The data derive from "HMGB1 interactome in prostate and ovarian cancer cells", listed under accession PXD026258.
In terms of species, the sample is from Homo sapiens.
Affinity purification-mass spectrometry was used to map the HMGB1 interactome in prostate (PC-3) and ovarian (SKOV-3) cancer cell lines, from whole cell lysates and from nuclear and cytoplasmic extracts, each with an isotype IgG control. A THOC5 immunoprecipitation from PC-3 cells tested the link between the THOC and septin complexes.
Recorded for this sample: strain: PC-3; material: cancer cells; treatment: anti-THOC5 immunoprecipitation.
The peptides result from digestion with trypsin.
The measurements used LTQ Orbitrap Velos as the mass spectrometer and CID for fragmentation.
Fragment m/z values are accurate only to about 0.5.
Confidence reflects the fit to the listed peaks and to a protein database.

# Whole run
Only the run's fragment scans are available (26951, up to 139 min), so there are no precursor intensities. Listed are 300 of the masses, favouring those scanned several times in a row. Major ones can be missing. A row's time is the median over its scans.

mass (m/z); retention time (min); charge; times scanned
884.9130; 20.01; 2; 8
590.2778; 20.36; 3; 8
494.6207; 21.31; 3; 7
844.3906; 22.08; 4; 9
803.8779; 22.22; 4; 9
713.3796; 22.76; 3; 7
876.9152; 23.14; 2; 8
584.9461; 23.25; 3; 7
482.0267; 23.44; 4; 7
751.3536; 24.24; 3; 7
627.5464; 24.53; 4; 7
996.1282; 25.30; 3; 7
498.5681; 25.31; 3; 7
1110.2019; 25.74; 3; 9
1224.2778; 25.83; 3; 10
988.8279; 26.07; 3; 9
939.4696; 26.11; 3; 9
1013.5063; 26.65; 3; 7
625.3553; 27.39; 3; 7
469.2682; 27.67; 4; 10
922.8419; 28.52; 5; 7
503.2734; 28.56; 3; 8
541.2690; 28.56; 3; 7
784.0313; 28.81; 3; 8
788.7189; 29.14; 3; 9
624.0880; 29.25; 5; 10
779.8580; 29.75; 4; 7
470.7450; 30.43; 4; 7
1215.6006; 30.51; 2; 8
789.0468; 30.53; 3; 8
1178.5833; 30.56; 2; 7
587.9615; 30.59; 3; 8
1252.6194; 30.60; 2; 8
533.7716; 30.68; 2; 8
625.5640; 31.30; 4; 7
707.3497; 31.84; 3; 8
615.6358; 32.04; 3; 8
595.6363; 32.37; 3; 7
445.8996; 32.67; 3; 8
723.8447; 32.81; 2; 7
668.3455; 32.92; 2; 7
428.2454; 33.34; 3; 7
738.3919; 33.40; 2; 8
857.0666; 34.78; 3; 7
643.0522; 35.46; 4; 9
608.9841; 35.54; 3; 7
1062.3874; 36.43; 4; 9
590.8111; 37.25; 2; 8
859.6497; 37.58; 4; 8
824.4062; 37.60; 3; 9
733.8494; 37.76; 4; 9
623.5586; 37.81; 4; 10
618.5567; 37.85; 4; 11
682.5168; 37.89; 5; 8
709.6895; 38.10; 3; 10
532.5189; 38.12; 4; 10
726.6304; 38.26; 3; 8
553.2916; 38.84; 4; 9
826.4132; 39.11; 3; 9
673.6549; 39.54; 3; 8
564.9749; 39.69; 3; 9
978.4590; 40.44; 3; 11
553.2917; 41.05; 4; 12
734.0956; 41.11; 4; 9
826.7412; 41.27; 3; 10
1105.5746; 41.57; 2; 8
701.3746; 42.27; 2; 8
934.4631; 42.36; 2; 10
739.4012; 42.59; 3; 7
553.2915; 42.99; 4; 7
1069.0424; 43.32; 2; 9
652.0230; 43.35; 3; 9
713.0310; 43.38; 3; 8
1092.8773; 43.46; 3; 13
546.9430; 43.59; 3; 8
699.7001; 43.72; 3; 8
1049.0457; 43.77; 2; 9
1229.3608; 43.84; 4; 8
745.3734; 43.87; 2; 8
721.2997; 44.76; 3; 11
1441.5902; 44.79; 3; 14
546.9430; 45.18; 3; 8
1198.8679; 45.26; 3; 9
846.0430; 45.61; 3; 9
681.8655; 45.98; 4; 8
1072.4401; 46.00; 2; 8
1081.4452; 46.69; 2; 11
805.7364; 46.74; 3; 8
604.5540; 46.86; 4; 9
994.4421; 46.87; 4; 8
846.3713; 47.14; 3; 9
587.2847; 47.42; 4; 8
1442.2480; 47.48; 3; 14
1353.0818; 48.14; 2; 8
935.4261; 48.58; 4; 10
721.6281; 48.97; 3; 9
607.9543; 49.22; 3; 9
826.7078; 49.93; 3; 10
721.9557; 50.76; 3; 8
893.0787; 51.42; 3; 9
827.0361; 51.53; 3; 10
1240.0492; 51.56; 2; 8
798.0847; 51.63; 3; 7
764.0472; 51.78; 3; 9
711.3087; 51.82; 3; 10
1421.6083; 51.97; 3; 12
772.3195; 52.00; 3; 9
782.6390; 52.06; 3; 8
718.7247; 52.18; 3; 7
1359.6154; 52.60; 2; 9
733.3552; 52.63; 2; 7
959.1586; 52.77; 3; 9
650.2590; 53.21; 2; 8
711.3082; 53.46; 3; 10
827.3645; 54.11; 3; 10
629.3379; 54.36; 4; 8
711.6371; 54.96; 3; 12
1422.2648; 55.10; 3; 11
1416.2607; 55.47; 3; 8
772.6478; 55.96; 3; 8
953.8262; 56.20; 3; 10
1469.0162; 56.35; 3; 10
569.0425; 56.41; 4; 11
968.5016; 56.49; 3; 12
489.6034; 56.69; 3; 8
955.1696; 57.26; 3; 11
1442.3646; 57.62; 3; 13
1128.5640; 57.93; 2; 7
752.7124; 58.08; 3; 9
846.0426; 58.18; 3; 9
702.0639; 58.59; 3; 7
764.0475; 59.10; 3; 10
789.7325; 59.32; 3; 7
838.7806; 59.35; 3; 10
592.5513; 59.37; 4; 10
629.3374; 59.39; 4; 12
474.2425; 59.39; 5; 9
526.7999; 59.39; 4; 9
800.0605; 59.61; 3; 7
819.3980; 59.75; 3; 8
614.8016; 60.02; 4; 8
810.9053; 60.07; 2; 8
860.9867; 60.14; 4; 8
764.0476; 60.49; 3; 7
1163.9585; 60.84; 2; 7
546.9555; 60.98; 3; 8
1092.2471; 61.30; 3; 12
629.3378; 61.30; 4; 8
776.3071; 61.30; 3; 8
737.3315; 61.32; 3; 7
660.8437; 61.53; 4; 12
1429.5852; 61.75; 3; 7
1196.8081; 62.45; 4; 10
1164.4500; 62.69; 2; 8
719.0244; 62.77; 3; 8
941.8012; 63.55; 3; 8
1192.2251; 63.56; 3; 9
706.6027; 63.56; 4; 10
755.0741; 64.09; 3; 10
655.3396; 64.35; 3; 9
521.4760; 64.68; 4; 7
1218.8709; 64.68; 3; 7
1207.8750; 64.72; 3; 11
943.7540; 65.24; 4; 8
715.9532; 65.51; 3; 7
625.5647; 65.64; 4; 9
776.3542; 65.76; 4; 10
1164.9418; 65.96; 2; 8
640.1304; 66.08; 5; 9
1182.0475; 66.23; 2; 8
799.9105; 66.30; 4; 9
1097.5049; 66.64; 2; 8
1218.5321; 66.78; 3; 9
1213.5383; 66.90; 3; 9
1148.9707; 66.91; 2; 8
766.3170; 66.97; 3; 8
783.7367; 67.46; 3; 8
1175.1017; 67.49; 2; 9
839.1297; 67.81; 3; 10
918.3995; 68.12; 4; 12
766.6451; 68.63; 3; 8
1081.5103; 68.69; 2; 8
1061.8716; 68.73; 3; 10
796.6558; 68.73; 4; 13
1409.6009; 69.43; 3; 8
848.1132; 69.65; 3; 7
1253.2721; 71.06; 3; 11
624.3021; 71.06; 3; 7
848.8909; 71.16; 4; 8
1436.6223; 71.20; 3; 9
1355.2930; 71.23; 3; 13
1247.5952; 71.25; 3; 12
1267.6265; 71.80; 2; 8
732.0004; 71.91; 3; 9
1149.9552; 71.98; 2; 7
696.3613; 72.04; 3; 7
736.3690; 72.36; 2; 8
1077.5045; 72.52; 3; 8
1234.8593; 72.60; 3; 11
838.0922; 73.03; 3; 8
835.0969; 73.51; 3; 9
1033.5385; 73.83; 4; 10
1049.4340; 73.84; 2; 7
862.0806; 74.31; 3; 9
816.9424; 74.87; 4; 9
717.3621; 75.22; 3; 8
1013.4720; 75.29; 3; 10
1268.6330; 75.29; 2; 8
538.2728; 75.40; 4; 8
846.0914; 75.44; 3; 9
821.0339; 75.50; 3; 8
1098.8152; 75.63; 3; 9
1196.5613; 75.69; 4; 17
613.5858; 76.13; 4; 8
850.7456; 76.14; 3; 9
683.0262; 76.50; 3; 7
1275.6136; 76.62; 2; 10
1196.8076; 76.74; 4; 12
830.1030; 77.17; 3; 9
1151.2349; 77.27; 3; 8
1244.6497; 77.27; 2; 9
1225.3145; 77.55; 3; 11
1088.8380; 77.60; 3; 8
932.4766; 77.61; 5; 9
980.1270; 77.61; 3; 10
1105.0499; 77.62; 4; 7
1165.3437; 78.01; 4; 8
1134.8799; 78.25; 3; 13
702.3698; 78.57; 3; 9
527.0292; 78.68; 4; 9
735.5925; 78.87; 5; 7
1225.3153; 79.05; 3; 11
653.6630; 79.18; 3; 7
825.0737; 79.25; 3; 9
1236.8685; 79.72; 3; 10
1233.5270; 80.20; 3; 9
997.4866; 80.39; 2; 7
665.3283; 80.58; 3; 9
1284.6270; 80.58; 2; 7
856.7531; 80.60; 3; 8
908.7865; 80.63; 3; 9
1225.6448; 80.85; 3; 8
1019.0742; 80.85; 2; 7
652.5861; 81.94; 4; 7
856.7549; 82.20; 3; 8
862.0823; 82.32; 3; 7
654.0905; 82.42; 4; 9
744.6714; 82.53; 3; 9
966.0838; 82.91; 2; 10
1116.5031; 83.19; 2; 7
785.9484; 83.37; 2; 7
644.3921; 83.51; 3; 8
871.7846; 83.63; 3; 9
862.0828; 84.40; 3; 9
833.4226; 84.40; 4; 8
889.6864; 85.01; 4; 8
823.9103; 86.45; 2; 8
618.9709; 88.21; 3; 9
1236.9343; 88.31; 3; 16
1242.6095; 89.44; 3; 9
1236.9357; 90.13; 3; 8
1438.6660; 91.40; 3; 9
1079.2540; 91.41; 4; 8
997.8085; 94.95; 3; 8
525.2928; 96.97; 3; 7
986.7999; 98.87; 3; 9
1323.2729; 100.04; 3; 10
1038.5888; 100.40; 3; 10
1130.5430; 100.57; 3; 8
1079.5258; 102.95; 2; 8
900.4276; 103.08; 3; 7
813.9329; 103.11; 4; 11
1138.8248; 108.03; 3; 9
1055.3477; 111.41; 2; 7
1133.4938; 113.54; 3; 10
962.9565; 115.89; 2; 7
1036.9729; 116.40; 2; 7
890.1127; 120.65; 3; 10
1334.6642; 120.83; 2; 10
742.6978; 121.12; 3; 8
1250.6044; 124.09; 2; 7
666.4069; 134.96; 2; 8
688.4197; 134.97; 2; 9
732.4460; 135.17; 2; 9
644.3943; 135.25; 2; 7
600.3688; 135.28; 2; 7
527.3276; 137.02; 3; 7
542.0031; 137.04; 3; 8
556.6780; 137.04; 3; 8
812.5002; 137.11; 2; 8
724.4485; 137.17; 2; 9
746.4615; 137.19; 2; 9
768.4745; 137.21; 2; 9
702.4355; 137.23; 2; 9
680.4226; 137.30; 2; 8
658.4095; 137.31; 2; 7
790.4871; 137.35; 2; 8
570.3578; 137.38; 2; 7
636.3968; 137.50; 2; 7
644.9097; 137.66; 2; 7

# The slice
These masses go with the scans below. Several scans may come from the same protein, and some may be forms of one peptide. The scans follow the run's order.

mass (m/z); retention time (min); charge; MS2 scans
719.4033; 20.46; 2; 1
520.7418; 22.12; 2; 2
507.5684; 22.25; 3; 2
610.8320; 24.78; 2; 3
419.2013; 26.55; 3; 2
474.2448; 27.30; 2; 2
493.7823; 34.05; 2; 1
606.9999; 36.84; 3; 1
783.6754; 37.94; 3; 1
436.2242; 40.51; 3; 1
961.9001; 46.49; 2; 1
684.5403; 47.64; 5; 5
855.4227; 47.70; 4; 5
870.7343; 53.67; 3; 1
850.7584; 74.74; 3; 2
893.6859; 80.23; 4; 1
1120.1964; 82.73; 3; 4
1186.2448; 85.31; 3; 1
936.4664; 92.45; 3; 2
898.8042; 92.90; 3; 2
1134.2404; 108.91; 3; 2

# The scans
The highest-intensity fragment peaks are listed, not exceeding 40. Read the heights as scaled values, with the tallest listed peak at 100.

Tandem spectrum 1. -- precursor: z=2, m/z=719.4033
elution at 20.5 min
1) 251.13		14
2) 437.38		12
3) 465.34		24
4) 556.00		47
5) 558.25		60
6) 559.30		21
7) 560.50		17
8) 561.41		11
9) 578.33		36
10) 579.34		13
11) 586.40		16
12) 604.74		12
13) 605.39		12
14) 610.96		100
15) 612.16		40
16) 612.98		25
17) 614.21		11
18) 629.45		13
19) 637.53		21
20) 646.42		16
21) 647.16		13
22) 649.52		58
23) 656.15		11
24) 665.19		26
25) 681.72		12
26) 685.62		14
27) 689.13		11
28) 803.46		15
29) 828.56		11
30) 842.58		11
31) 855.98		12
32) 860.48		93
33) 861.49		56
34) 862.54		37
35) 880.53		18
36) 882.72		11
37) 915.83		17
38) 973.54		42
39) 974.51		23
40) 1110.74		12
Labelled peaks:
  558.25 y_5
  629.45 y_6 +A
  803.46 y_8 +SS
  860.48 y_9 +G
  973.54 y_10 +L
  1110.74 y_11 +H
  556.00 y_11²⁺
  465.34 b_4
  578.33 b_5 +L
  880.53 b_9
  646.42 b_13²⁺
  437.38 a_4
  559.30 y_5 isotope
  579.34 b_5 isotope
  861.49 y_9 isotope
  974.51 y_10 isotope
Candidates: {"TLLHLGSSAPGKEK": "99%"}

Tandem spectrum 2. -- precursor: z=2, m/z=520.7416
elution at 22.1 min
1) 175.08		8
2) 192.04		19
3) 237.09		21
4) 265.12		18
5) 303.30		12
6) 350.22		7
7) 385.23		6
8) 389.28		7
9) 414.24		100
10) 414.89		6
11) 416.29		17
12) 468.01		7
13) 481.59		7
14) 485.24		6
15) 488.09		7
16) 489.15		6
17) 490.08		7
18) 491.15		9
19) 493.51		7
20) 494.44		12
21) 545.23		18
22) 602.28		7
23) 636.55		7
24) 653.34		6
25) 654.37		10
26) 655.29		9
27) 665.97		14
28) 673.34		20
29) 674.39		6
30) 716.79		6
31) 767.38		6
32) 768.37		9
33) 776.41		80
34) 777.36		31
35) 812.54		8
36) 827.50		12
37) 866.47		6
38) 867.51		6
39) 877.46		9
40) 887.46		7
Labelled peaks:
  175.08 y_1 +R
  303.30 y_2 +Q
  416.29 y_3 +L
  545.23 y_4 +E
  673.34 y_5 +Q
  776.41 y_6 +C
  877.46 y_7 +T
  265.12 b_2 +YT
  866.47 b_7
  350.22 b_3-H2O
  237.09 a_2
  674.39 y_5 isotope
  777.36 y_6 isotope
Candidates: {"YTCQELQR": "90%"}

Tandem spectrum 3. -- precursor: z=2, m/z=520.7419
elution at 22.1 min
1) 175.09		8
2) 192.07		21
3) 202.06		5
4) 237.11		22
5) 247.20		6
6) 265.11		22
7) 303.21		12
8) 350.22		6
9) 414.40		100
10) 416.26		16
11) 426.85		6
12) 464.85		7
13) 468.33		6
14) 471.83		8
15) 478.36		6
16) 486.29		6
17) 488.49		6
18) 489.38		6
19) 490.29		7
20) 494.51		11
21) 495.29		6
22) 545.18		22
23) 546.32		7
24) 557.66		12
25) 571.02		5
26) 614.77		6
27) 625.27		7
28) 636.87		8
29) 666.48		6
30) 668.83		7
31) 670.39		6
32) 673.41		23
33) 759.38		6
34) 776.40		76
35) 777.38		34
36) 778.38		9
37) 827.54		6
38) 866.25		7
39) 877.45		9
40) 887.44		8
The same precursor as scan 2 and at about the same time. The peaks in common include that scan's b_7, y_1, y_2, y_3, y_4, y_5, y_6 and y_7.
Labelled peaks:
  175.09 y_1 +R
  303.21 y_2 +Q
  416.26 y_3 +L
  545.18 y_4 +E
  673.41 y_5 +Q
  776.40 y_6 +C
  877.45 y_7 +T
  265.11 b_2 +YT
  625.27 b_5 +CQE
  866.25 b_7 +LQ
  759.38 y_6-NH3
  247.20 b_2-H2O
  350.22 b_3-H2O
  237.11 a_2
  546.32 y_4 isotope
  777.38 y_6 isotope
Candidates: {"YTCQELQR": "90%"}

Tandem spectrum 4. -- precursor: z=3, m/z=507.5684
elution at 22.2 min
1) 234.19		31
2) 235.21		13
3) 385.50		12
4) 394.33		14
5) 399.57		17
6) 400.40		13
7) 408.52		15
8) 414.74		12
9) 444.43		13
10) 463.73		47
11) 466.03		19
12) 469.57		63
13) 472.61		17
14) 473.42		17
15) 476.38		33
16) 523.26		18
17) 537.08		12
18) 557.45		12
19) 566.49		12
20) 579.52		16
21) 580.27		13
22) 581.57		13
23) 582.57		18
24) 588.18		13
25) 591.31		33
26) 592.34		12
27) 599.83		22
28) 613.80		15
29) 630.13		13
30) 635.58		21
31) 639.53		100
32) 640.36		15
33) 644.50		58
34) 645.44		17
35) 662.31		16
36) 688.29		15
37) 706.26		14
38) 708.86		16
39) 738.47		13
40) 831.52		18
Labelled peaks:
  234.19 y_2 +SK
  476.38 y_4 +IE
  591.31 y_5 +D
  706.26 y_6 +D
  639.53 y_10²⁺
  469.57 y_11³⁺ +K
  408.52 b_6²⁺
  466.03 b_7²⁺ +D
  523.26 b_8²⁺ +D
  644.50 b_10²⁺ +IE
  688.29 b_11²⁺ or y_6-H2O
  592.34 y_5 isotope
Candidates: {"DKDRNWDDIESK": "99%"}

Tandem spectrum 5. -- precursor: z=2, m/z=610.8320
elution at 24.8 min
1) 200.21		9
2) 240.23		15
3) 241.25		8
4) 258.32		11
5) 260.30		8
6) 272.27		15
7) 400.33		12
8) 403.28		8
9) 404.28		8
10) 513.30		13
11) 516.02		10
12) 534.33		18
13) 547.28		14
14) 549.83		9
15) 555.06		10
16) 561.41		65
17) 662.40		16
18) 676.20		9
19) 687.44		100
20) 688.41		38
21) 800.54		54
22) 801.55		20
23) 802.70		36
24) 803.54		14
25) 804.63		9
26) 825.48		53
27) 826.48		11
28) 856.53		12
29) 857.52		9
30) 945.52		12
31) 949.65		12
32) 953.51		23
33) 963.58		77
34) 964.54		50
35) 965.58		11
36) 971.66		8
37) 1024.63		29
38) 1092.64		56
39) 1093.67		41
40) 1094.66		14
Labelled peaks:
  272.27 y_2 +PR
  400.33 y_3 +Q
  513.30 y_4 +L
  687.44 y_6 +SS
  800.54 y_7 +L
  963.58 y_8 +Y
  1092.64 y_9 +E
  258.32 b_2 +KE
  534.33 b_4 +YL
  949.65 b_8
  945.52 y_8-H2O
  240.23 b_2-H2O
  403.28 b_3-H2O
  404.28 b_3-NH3
  688.41 y_6 isotope
  801.55 y_7 isotope
  964.54 y_8 isotope
  1093.67 y_9 isotope
Candidates: {"KEYLSSLQPR": "99%"}

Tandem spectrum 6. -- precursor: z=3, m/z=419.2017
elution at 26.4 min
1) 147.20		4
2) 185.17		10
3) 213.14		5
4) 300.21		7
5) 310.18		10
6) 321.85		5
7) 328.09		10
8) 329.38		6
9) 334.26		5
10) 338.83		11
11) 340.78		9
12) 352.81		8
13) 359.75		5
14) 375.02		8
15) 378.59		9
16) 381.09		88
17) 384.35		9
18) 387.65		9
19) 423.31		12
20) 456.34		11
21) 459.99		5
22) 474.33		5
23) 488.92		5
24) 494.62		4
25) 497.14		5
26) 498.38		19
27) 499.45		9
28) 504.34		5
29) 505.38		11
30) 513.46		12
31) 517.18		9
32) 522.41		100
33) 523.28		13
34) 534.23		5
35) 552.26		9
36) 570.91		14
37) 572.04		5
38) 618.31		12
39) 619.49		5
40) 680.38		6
Labelled peaks:
  147.20 y_1 +K
  310.18 y_2 +Y
  423.31 y_3 +L
  552.26 y_4 +E
  522.41 y_8²⁺
  570.91 y_9²⁺ +P
  381.09 y_9³⁺
  213.14 b_2 +DP
  352.81 b_6²⁺
  534.23 y_4-H2O
  513.46 y_8-H2O²⁺
  185.17 a_2
Candidates: {"DPGRDYELYK": "99%"}

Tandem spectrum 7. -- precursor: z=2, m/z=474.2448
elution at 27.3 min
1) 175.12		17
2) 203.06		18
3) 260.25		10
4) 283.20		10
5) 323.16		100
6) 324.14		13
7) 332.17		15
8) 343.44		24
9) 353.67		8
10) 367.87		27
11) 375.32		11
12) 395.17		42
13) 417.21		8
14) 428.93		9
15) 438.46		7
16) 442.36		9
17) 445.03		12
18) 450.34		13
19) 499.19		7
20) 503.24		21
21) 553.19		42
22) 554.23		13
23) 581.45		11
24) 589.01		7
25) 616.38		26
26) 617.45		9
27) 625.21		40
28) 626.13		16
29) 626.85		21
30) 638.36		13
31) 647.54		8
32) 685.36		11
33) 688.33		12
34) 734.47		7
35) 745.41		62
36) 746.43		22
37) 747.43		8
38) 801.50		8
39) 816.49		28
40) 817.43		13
Labelled peaks:
  260.25 y_2 +LK
  375.32 y_3 +D
  503.24 y_4 +Q
  616.38 y_5 +I
  745.41 y_6 +E
  816.49 y_7 +A
  203.06 b_2 +MA
  332.17 b_3 +E
  688.33 b_6 +IQD
  801.50 b_7 +L
  175.12 a_2
  417.21 a_4
  617.45 y_5 isotope
  746.43 y_6 isotope
  817.43 y_7 isotope
Candidates: {"MAEIQDLK": "99%"}

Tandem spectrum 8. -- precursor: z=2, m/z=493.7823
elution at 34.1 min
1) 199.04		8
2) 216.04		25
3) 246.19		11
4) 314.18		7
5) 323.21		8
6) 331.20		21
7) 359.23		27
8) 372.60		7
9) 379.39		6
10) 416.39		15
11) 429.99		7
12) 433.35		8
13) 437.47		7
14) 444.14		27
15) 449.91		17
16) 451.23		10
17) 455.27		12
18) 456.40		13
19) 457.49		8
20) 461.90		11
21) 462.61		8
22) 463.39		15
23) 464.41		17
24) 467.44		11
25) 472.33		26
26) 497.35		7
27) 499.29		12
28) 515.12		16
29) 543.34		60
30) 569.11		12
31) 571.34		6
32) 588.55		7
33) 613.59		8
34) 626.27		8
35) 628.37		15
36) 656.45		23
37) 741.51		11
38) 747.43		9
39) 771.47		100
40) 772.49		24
Labelled peaks:
  246.19 y_2 +AR
  359.23 y_3 +I
  472.33 y_4 +L
  543.34 y_5 +A
  656.45 y_6 +L
  771.47 y_7 +D
  216.04 b_2 +SQ
  331.20 b_3 +D
  444.14 b_4 +L
  515.12 b_5 +A
  628.37 b_6 +L
  741.51 b_7 +I
  455.27 y_4-NH3
  199.04 b_2-NH3
  314.18 b_3-NH3
  497.35 b_5-H2O
  772.49 y_7 isotope
Candidates: {"SQDLALIAR": "99%"}

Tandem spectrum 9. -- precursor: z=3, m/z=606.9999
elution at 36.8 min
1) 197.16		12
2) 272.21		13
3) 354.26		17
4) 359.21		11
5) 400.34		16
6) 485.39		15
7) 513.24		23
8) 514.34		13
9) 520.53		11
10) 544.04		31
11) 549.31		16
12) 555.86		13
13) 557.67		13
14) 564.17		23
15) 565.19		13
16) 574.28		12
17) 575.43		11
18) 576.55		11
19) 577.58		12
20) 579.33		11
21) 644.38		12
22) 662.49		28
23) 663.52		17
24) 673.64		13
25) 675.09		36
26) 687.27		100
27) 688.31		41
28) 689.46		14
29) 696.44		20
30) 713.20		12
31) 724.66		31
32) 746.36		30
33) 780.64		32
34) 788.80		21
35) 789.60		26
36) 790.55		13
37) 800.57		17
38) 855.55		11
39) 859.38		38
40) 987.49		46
Relative to scan 5, the neutral mass is about 598.33 Da heavier. Recurring here: scan 5's y_2, y_3, y_4, y_6 and y_7.
Labelled peaks:
  272.21 y_2 +PR
  400.34 y_3 +Q
  513.24 y_4 +L
  687.27 y_6 +SS
  800.57 y_7 +L
  675.09 y_11²⁺
  724.66 y_12²⁺ +V
  788.80 y_13²⁺ +E
  564.17 y_14³⁺ +I
  549.31 b_14³⁺
  354.26 b_3-H2O
  688.31 y_6 isotope
Candidates: {"EIEVKKEYLSSLQPR": "99%"}

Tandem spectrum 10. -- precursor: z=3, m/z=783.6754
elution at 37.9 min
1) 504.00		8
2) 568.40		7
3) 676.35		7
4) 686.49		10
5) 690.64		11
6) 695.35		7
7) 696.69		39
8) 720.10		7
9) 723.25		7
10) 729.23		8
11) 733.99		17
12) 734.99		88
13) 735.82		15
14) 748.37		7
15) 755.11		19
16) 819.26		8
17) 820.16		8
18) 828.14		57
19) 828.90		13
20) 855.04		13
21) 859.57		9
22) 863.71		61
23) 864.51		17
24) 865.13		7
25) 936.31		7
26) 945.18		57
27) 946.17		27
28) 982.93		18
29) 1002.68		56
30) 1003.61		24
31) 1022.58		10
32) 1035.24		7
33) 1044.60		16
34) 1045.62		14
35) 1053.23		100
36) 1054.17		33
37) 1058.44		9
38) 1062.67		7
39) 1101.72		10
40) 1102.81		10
Labelled peaks:
  859.57 y_8
  504.00 y_9²⁺ +F
  568.40 y_10²⁺ +E
  690.64 y_12²⁺ +ED
  733.99 y_13²⁺ +S
  828.14 y_15²⁺ +ST
  863.71 y_16²⁺ +A
  945.18 y_17²⁺ +Y
  1002.68 y_18²⁺ +D
  1053.23 y_19²⁺ +T
  1101.72 y_20²⁺ +P
  734.99 y_20³⁺
  695.35 b_6
Candidates: {"FPTDYASTSEDEFGSNRNSPK": "99%"}

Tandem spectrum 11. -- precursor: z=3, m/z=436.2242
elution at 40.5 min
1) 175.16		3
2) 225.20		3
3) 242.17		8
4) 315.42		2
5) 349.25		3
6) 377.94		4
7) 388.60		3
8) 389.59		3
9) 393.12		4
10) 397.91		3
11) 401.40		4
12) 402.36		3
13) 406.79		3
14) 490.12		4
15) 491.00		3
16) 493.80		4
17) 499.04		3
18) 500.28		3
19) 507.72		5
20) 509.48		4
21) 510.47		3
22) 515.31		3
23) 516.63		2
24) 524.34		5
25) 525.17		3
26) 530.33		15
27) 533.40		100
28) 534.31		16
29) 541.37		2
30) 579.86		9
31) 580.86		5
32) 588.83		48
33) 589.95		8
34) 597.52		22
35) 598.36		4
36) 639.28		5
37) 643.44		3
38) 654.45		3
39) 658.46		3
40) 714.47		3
Labelled peaks:
  639.28 y_5
  533.40 y_9²⁺
  597.52 y_10²⁺ +Q
  242.17 b_2 +IQ
Candidates: {"IQSCVHFMTLK": "90%"}

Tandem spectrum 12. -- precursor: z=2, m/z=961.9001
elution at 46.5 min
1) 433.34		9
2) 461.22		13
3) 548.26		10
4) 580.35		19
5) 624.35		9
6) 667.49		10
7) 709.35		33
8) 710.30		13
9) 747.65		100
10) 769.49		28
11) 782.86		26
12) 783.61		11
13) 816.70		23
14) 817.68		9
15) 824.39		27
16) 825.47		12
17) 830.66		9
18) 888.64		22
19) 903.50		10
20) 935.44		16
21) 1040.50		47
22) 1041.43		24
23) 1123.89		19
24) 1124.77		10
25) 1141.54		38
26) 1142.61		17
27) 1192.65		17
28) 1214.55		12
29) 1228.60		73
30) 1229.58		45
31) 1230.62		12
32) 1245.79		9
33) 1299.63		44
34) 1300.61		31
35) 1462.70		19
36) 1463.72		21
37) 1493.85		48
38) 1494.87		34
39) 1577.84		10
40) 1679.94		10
Labelled peaks:
  433.34 y_4
  580.35 y_5 +F
  709.35 y_6 +E
  824.39 y_7 +D
  1040.50 y_9 +SE
  1141.54 y_10 +T
  1228.60 y_11 +S
  1299.63 y_12 +A
  1462.70 y_13 +Y
  1577.84 y_14 +D
  888.64 y_16²⁺ +PT
  461.22 b_4
  624.35 b_5 +Y
  1214.55 b_11
  935.44 y_8-H2O
  710.30 y_6 isotope
  825.47 y_7 isotope
  1041.43 y_9 isotope
  1142.61 y_10 isotope
  1229.58 y_11 isotope
  1300.61 y_12 isotope
  1463.72 y_13 isotope
Candidates: {"FPTDYASTSEDEFGSNR": "99%"}

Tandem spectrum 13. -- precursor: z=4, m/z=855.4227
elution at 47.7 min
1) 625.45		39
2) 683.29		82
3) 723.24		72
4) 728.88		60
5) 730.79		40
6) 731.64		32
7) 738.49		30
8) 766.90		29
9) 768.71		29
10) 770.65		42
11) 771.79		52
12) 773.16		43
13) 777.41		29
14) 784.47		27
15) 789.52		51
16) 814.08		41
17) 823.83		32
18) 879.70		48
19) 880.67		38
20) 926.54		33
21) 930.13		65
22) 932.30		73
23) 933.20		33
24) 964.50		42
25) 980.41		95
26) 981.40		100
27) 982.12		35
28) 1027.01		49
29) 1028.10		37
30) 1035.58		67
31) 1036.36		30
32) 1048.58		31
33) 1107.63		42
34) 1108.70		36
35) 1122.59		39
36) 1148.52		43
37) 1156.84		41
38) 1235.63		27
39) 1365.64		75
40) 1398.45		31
Labelled peaks:
  964.50 y_8
  1035.58 y_9 +A
  1122.59 y_10 +S
  1235.63 y_11 +L
  823.83 y_15²⁺
  1156.84 y_21²⁺
  771.79 y_21³⁺
  625.45 b_6
  1107.63 b_10
  766.90 b_21³⁺
  980.41 y_18²⁺ or b_18²⁺
  1108.70 b_10 isotope
Candidates: {"LGGLHFPKEQPQQTVIADHSLSASHMETTMK": "90%"}

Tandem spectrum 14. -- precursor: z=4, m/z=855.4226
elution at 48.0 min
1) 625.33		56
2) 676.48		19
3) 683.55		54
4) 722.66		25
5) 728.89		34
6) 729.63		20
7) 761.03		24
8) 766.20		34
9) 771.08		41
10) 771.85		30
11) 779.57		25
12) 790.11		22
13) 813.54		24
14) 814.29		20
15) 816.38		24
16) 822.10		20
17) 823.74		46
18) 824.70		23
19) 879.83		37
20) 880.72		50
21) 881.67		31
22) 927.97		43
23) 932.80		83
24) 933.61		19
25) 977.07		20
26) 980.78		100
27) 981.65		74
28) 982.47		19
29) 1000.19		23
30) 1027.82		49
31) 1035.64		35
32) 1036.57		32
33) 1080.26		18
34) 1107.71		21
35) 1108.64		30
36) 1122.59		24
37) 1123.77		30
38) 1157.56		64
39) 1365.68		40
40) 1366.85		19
Same precursor as scan 13 and at about the same time. Shared peaks include that scan's b_6, b_10, y_9, y_10 and y_15²⁺.
Labelled peaks:
  1035.64 y_9
  1122.59 y_10 +S
  823.74 y_15²⁺
  879.83 y_16²⁺ +I
  625.33 b_6
  722.66 b_7 +P
  1107.71 b_10 +KEQ
  728.89 b_20³⁺
  822.10 b_15-H2O²⁺
Candidates: {"LGGLHFPKEQPQQTVIADHSLSASHMETTMK": "90%"}

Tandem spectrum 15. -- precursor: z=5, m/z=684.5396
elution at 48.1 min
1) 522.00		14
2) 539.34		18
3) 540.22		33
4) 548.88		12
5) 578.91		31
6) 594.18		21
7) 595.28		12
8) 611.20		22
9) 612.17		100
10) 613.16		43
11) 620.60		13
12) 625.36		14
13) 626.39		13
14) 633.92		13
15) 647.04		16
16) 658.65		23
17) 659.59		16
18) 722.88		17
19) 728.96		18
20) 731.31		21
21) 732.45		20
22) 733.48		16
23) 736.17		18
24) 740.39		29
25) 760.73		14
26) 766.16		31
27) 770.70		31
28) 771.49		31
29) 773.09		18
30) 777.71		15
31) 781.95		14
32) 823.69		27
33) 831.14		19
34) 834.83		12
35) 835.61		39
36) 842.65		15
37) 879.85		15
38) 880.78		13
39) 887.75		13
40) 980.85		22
The same neutral mass as scan 14, at another charge and at about the same time. Recurring here: scan 14's b_6, y_15²⁺ and y_16²⁺.
Labelled peaks:
  740.39 y_6
  823.69 y_15²⁺
  879.85 y_16²⁺ +I
  625.36 b_6
  831.14 b_15²⁺
  887.75 b_16²⁺ +I
  980.85 b_18²⁺ or b_27³⁺
Candidates: {"LGGLHFPKEQPQQTVIADHSLSASHMETTMK": "90%"}

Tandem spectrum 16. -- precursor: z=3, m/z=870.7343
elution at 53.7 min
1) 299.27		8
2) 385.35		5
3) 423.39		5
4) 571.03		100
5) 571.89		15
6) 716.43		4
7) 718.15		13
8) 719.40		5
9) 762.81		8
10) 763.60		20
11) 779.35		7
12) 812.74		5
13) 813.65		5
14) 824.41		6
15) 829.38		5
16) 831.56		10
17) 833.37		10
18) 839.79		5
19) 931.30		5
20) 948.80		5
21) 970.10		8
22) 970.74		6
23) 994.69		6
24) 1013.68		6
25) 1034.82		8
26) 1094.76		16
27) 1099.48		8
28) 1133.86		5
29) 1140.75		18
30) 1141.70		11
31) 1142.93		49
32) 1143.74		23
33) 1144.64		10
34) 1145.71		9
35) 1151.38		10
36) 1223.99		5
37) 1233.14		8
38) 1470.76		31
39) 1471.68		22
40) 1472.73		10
Labelled peaks:
  423.39 y_3 +LYK
  1140.75 y_9
  571.03 y_9²⁺
  762.81 y_12²⁺ +LRD
  970.10 y_16²⁺
  1034.82 y_17²⁺ +E
  1099.48 y_18²⁺ +E
  1142.93 y_19²⁺ +S
  1470.76 b_12
  812.74 b_14²⁺ +PG
  948.80 b_16²⁺ +RD
  1094.76 b_18²⁺ +YE
  1151.38 b_19²⁺ +L
  299.27 a_2
  1141.70 y_9 isotope
  1471.68 b_12 isotope
Candidates: {"YYSEEAEVDLRDPGRDYELYK": "99%"}

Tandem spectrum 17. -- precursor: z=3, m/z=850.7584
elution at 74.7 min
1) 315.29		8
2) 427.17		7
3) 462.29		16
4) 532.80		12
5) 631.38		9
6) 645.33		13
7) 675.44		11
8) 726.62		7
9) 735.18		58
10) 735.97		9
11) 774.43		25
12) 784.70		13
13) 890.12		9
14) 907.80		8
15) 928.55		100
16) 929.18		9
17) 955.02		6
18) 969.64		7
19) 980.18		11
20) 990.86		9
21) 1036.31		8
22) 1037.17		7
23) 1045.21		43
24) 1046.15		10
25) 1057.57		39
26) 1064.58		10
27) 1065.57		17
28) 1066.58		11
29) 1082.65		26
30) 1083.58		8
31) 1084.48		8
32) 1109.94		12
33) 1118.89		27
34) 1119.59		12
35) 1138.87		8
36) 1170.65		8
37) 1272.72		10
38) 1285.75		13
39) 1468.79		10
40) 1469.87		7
Labelled peaks:
  315.29 y_3 +PAK
  462.29 y_4 +F
  969.64 y_8
  1272.72 y_11 +TSD
  1468.79 y_13 +PV
  735.18 y_13²⁺
  784.70 y_14²⁺ +V
  1082.65 b_10
  1045.21 b_19²⁺
  1118.89 b_20²⁺ +F
  929.18 y_17-H2O²⁺
  1064.58 b_10-H2O
  1065.57 b_10-NH3
  1036.31 b_19-H2O²⁺
  1066.58 b_10-NH3 isotope
  1083.58 b_10 isotope
  1469.87 y_13 isotope
Candidates: {"QFASLEHGIVPVTSDCQYLFPAK": "90%"}

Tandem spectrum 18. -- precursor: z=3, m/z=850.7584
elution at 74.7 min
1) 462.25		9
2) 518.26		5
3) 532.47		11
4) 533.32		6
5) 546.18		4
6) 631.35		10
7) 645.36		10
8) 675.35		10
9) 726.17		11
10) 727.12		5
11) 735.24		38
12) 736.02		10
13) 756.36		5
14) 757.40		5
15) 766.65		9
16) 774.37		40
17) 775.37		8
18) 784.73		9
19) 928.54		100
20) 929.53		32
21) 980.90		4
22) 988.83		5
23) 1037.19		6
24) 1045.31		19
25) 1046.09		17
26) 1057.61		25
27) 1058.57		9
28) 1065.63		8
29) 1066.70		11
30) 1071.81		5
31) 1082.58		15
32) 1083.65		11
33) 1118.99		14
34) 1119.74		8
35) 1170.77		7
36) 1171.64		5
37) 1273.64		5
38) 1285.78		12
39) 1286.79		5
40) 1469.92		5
The same precursor as scan 17 and at about the same time. Recurring here: that scan's b_10, b_19²⁺, b_20²⁺, y_4, y_13²⁺ and y_14²⁺.
Labelled peaks:
  462.25 y_4
  735.24 y_13²⁺
  784.73 y_14²⁺ +V
  1082.58 b_10
  988.83 b_18²⁺
  1045.31 b_19²⁺ +L
  1118.99 b_20²⁺ +F
  1065.63 b_10-NH3
  726.17 y_13-H2O²⁺ or y_13-NH3²⁺
  1083.65 b_10 isotope
Candidates: {"QFASLEHGIVPVTSDCQYLFPAK": "90%"}

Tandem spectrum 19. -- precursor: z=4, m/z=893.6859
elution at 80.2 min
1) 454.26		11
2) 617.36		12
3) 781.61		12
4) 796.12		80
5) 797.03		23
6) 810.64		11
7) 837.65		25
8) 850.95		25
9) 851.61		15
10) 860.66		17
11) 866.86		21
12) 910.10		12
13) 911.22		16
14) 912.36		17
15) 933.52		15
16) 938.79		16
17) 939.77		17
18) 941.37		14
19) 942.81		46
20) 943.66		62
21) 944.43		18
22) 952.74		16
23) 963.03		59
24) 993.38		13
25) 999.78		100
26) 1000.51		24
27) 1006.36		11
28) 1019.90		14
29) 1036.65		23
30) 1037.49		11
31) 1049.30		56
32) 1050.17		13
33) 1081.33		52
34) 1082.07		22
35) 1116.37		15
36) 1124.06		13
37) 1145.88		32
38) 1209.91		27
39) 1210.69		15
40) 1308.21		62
Labelled peaks:
  796.12 y_13²⁺
  942.81 y_15²⁺ +FM[Oxidation]
  999.78 y_16²⁺ +L
  1081.33 y_17²⁺ +Y
  1145.88 y_18²⁺ +E
  1209.91 y_19²⁺ +Q
  910.10 y_22³⁺ +LPV
  1049.30 y_26³⁺
Candidates: {"LNSIMQASLPVQEYLFM[Oxidation]PFDQAHKQYETAR": "90%"}

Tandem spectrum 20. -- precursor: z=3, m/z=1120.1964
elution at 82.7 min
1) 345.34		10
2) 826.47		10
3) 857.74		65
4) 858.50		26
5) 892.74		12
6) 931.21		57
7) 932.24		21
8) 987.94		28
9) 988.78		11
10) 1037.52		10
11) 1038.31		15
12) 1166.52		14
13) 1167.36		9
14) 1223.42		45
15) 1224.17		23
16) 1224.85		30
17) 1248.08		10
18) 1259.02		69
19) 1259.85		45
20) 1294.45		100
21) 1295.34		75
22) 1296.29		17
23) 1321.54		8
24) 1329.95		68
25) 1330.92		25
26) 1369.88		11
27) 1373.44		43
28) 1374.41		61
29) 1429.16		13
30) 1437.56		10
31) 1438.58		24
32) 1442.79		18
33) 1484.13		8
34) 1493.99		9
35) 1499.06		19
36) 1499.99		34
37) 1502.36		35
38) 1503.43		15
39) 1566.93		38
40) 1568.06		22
Labelled peaks:
  345.34 y_3 +PTK
  857.74 y_14²⁺
  931.21 y_15²⁺ +F
  1037.52 y_17²⁺ +VL
  1166.52 y_19²⁺ +EE
  1223.42 y_20²⁺ +N
  1259.02 y_21²⁺ +A
  1294.45 y_22²⁺ +A
  1329.95 y_23²⁺ +A
  1373.44 y_24²⁺ +S
  1437.56 y_25²⁺ +Q
  826.47 b_8-NH3
  987.94 y_16²⁺ or b_18-H2O²⁺
Candidates: {"QVEEQSAAANEEVLFPFCREPSYFEIPTK": "90%"}

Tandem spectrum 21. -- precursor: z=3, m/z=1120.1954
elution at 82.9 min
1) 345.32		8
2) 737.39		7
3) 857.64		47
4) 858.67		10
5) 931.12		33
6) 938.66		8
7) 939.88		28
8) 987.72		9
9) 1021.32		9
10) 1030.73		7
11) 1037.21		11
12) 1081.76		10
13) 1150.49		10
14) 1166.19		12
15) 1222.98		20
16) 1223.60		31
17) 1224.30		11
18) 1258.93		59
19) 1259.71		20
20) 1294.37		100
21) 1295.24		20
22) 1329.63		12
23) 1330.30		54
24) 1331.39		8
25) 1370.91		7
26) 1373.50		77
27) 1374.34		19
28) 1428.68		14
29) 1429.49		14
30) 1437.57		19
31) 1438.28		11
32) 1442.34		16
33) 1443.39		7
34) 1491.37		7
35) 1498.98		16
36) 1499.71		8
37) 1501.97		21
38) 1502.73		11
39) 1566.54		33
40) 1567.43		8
The same precursor as scan 20 and at about the same time. Recurring here: scan 20's y_15²⁺, y_17²⁺, y_19²⁺, y_21²⁺, y_22²⁺, y_23²⁺, y_24²⁺ and y_25²⁺.
Labelled peaks:
  345.32 y_3 +PTK
  1081.76 y_9
  857.64 y_14²⁺
  931.12 y_15²⁺ +F
  987.72 y_16²⁺ +L
  1037.21 y_17²⁺ +V
  1166.19 y_19²⁺ +EE
  1258.93 y_21²⁺ +AN
  1294.37 y_22²⁺ +A
  1329.63 y_23²⁺ +A
  1373.50 y_24²⁺ +S
  1437.57 y_25²⁺ +Q
  1501.97 y_26²⁺ +E
  1566.54 y_27²⁺ +E
  1442.34 b_25-H2O²⁺
  1428.68 y_25-NH3²⁺ or y_25-H2O²⁺
  1498.98 b_26-H2O²⁺ or b_14
Candidates: {"QVEEQSAAANEEVLFPFCREPSYFEIPTK": "90%"}

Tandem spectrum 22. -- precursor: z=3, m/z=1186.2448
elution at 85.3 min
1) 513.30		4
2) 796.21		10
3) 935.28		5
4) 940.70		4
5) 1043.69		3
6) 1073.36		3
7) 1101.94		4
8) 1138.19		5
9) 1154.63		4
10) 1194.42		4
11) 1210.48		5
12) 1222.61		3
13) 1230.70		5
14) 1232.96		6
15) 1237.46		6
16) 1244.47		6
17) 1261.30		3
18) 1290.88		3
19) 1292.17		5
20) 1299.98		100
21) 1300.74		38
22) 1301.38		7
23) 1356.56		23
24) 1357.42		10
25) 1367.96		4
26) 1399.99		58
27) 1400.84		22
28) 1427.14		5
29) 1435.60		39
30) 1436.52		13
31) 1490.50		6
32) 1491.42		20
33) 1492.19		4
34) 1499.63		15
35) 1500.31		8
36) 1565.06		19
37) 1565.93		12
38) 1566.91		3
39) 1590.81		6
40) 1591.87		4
Labelled peaks:
  1073.36 y_17²⁺
  1138.19 y_18²⁺ +E
  1299.98 y_21²⁺ +PVQ
  1356.56 y_22²⁺ +L
  1399.99 y_23²⁺ +S
  1435.60 y_24²⁺ +A
  1499.63 y_25²⁺ +Q
  1565.06 y_26²⁺ +M
  1154.63 b_11
Candidates: {"LNSIMQASLPVQEYLFMPFDQAHKQ[Deamidated]YETAR": "40%", "LNSIMQASLPVQEYLFMPFDQ[Deamidated]AHKQYETAR": "35%"}
The peaks do not settle the modification site.

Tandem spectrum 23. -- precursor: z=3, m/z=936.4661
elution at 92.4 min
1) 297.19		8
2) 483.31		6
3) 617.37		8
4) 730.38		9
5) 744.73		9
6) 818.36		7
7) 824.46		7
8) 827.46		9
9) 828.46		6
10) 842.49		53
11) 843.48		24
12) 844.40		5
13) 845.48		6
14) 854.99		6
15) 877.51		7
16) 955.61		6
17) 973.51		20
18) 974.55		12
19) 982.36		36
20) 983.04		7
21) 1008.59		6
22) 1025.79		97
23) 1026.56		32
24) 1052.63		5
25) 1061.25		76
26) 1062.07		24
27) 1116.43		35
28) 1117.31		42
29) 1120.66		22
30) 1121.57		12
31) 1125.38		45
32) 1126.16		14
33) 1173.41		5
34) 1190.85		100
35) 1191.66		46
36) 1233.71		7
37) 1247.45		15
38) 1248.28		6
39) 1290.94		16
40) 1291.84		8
Labelled peaks:
  483.31 y_4
  842.49 y_7 +PFD
  973.51 y_8 +M
  1120.66 y_9 +F
  1233.71 y_10 +L
  982.36 y_16²⁺
  1025.79 y_17²⁺ +S
  1061.25 y_18²⁺ +A
  1125.38 y_19²⁺ +Q
  1190.85 y_20²⁺ +M
  1247.45 y_21²⁺ +I
  1290.94 y_22²⁺ +S
  845.48 b_8
  824.46 y_7-H2O
  955.61 y_8-H2O
  818.36 y_13-H2O²⁺
  297.19 b_3-H2O
  730.38 a_7
  617.37 y_10²⁺ or y_15³⁺
  827.46 y_13²⁺ or b_8-H2O
  843.48 y_7 isotope
  974.55 y_8 isotope
  1121.57 y_9 isotope
Candidates: {"LNSIMQASLPVQEYLFMPFDQAHK": "99%"}

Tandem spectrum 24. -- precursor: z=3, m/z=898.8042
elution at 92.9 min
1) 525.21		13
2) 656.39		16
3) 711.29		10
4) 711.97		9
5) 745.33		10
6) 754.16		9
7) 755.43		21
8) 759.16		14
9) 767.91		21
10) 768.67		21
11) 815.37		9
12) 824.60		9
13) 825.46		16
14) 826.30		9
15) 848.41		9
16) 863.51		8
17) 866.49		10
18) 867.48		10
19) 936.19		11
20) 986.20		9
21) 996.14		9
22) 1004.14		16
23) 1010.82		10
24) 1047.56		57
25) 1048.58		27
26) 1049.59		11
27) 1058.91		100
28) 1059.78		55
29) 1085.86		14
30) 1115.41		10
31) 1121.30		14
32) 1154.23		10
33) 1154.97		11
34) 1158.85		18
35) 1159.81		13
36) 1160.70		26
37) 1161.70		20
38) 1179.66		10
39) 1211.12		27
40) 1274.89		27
Labelled peaks:
  656.39 y_5
  755.43 y_6 +V
  1047.56 y_8 +YE
  1160.70 y_9 +L
  1004.14 y_16²⁺
  1121.30 y_18²⁺ +AY
  825.46 b_7
  1179.66 b_10 +LQL
  711.29 b_12²⁺ +QN
  767.91 b_13²⁺ +L
  824.60 b_14²⁺ +L
  1154.23 b_19²⁺
  1211.12 b_20²⁺ +L
  1274.89 b_21²⁺ +Q
  866.49 y_7-H2O
  525.21 b_5 or y_4
  815.37 y_13²⁺ or b_14-H2O²⁺
  1085.86 y_17²⁺ or b_18²⁺
  826.30 b_7 isotope
  1161.70 y_9 isotope
Candidates: {"[Gln->pyro-Glu]-QKVDAYHLQLQNLLYEVMHLQK": "99%"}

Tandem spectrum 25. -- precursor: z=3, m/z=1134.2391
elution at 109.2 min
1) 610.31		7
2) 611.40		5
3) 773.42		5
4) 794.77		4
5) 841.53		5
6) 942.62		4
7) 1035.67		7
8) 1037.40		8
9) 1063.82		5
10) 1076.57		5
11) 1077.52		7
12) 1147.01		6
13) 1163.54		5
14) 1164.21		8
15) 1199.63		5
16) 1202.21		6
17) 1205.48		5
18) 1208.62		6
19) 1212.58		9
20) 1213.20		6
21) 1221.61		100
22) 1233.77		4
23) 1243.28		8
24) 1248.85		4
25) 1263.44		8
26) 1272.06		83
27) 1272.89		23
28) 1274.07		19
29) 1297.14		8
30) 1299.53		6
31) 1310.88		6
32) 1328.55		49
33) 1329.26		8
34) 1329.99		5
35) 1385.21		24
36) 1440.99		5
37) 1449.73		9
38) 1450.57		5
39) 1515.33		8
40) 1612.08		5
Labelled peaks:
  610.31 y_6
  773.42 y_7 +Y
  1076.57 y_10 +SCL
  1037.40 y_20²⁺
  1272.06 y_25²⁺
  1385.21 y_27²⁺ +LI
  1449.73 y_28²⁺ +E
  1263.44 y_25-NH3²⁺
  841.53 b_8-H2O
  1212.58 y_24-NH3²⁺ or y_24-H2O²⁺
  1328.55 y_26²⁺ or b_13
Candidates: {"VTTAMELITPISAGDLLSPDSVLSCLYPGDHGK": "90%"}

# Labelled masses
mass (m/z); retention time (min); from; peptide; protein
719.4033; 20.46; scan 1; TLLHLGSSAPGKEK; CEP170
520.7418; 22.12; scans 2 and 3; YTCQELQR; THOC5
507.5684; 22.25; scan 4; DKDRNWDDIESK; CEP170 (or a close relative)
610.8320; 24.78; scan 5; KEYLSSLQPR; THOC5
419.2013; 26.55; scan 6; DPGRDYELYK; THOC5
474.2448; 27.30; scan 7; MAEIQDLK; THOC5
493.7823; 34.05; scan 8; SQDLALIAR; CEP170 (or a close relative)
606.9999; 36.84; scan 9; EIEVKKEYLSSLQPR; THOC5
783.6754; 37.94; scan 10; FPTDYASTSEDEFGSNRNSPK; CEP170
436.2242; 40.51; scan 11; IQSCVHFMTLK; THOC5
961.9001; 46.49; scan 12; FPTDYASTSEDEFGSNR; CEP170
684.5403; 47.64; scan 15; LGGLHFPKEQPQQTVIADHSLSASHMETTMK; THOC5
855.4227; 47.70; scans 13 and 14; LGGLHFPKEQPQQTVIADHSLSASHMETTMK; THOC5
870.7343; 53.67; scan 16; YYSEEAEVDLRDPGRDYELYK; THOC5
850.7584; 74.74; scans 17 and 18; QFASLEHGIVPVTSDCQYLFPAK; THOC5
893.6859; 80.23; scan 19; LNSIMQASLPVQEYLFM[Oxidation]PFDQAHKQYETAR; THOC5
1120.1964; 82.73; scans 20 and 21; QVEEQSAAANEEVLFPFCREPSYFEIPTK; CEP170
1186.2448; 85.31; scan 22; LNSIMQASLPVQEYLFMPFDQAHKQ[Deamidated]YETAR (only a guess); THOC5, if the peptide is right
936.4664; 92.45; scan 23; LNSIMQASLPVQEYLFMPFDQAHK; THOC5
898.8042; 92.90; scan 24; [Gln->pyro-Glu]-QKVDAYHLQLQNLLYEVMHLQK; THOC5
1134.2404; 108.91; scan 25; VTTAMELITPISAGDLLSPDSVLSCLYPGDHGK; THOC5

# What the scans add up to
- Scans 1, 4, 8, 10, 12, 20 and 21: 6 peptides of Centrosomal protein of 170 kDa (CEP170, Q5SW79). These scans cover residues 218-246, 718-731, 1233-1253, 1306-1314 and 1445-1456 of its 1584 residues. 2 of the peptides could also come from a close relative.
- Scans 2, 3, 5, 6, 7, 9, 11, 13, 14, 15, 16, 17, 18, 19, 23, 24 and 25: 13 peptides of THO complex subunit 5 (THOC5, Q13769). These scans cover residues 36-64, 66-73, 89-99, 121-142, 218-262, 379-411, 447-477 and 492-514 of its 683 residues. Scan 22 may belong here too.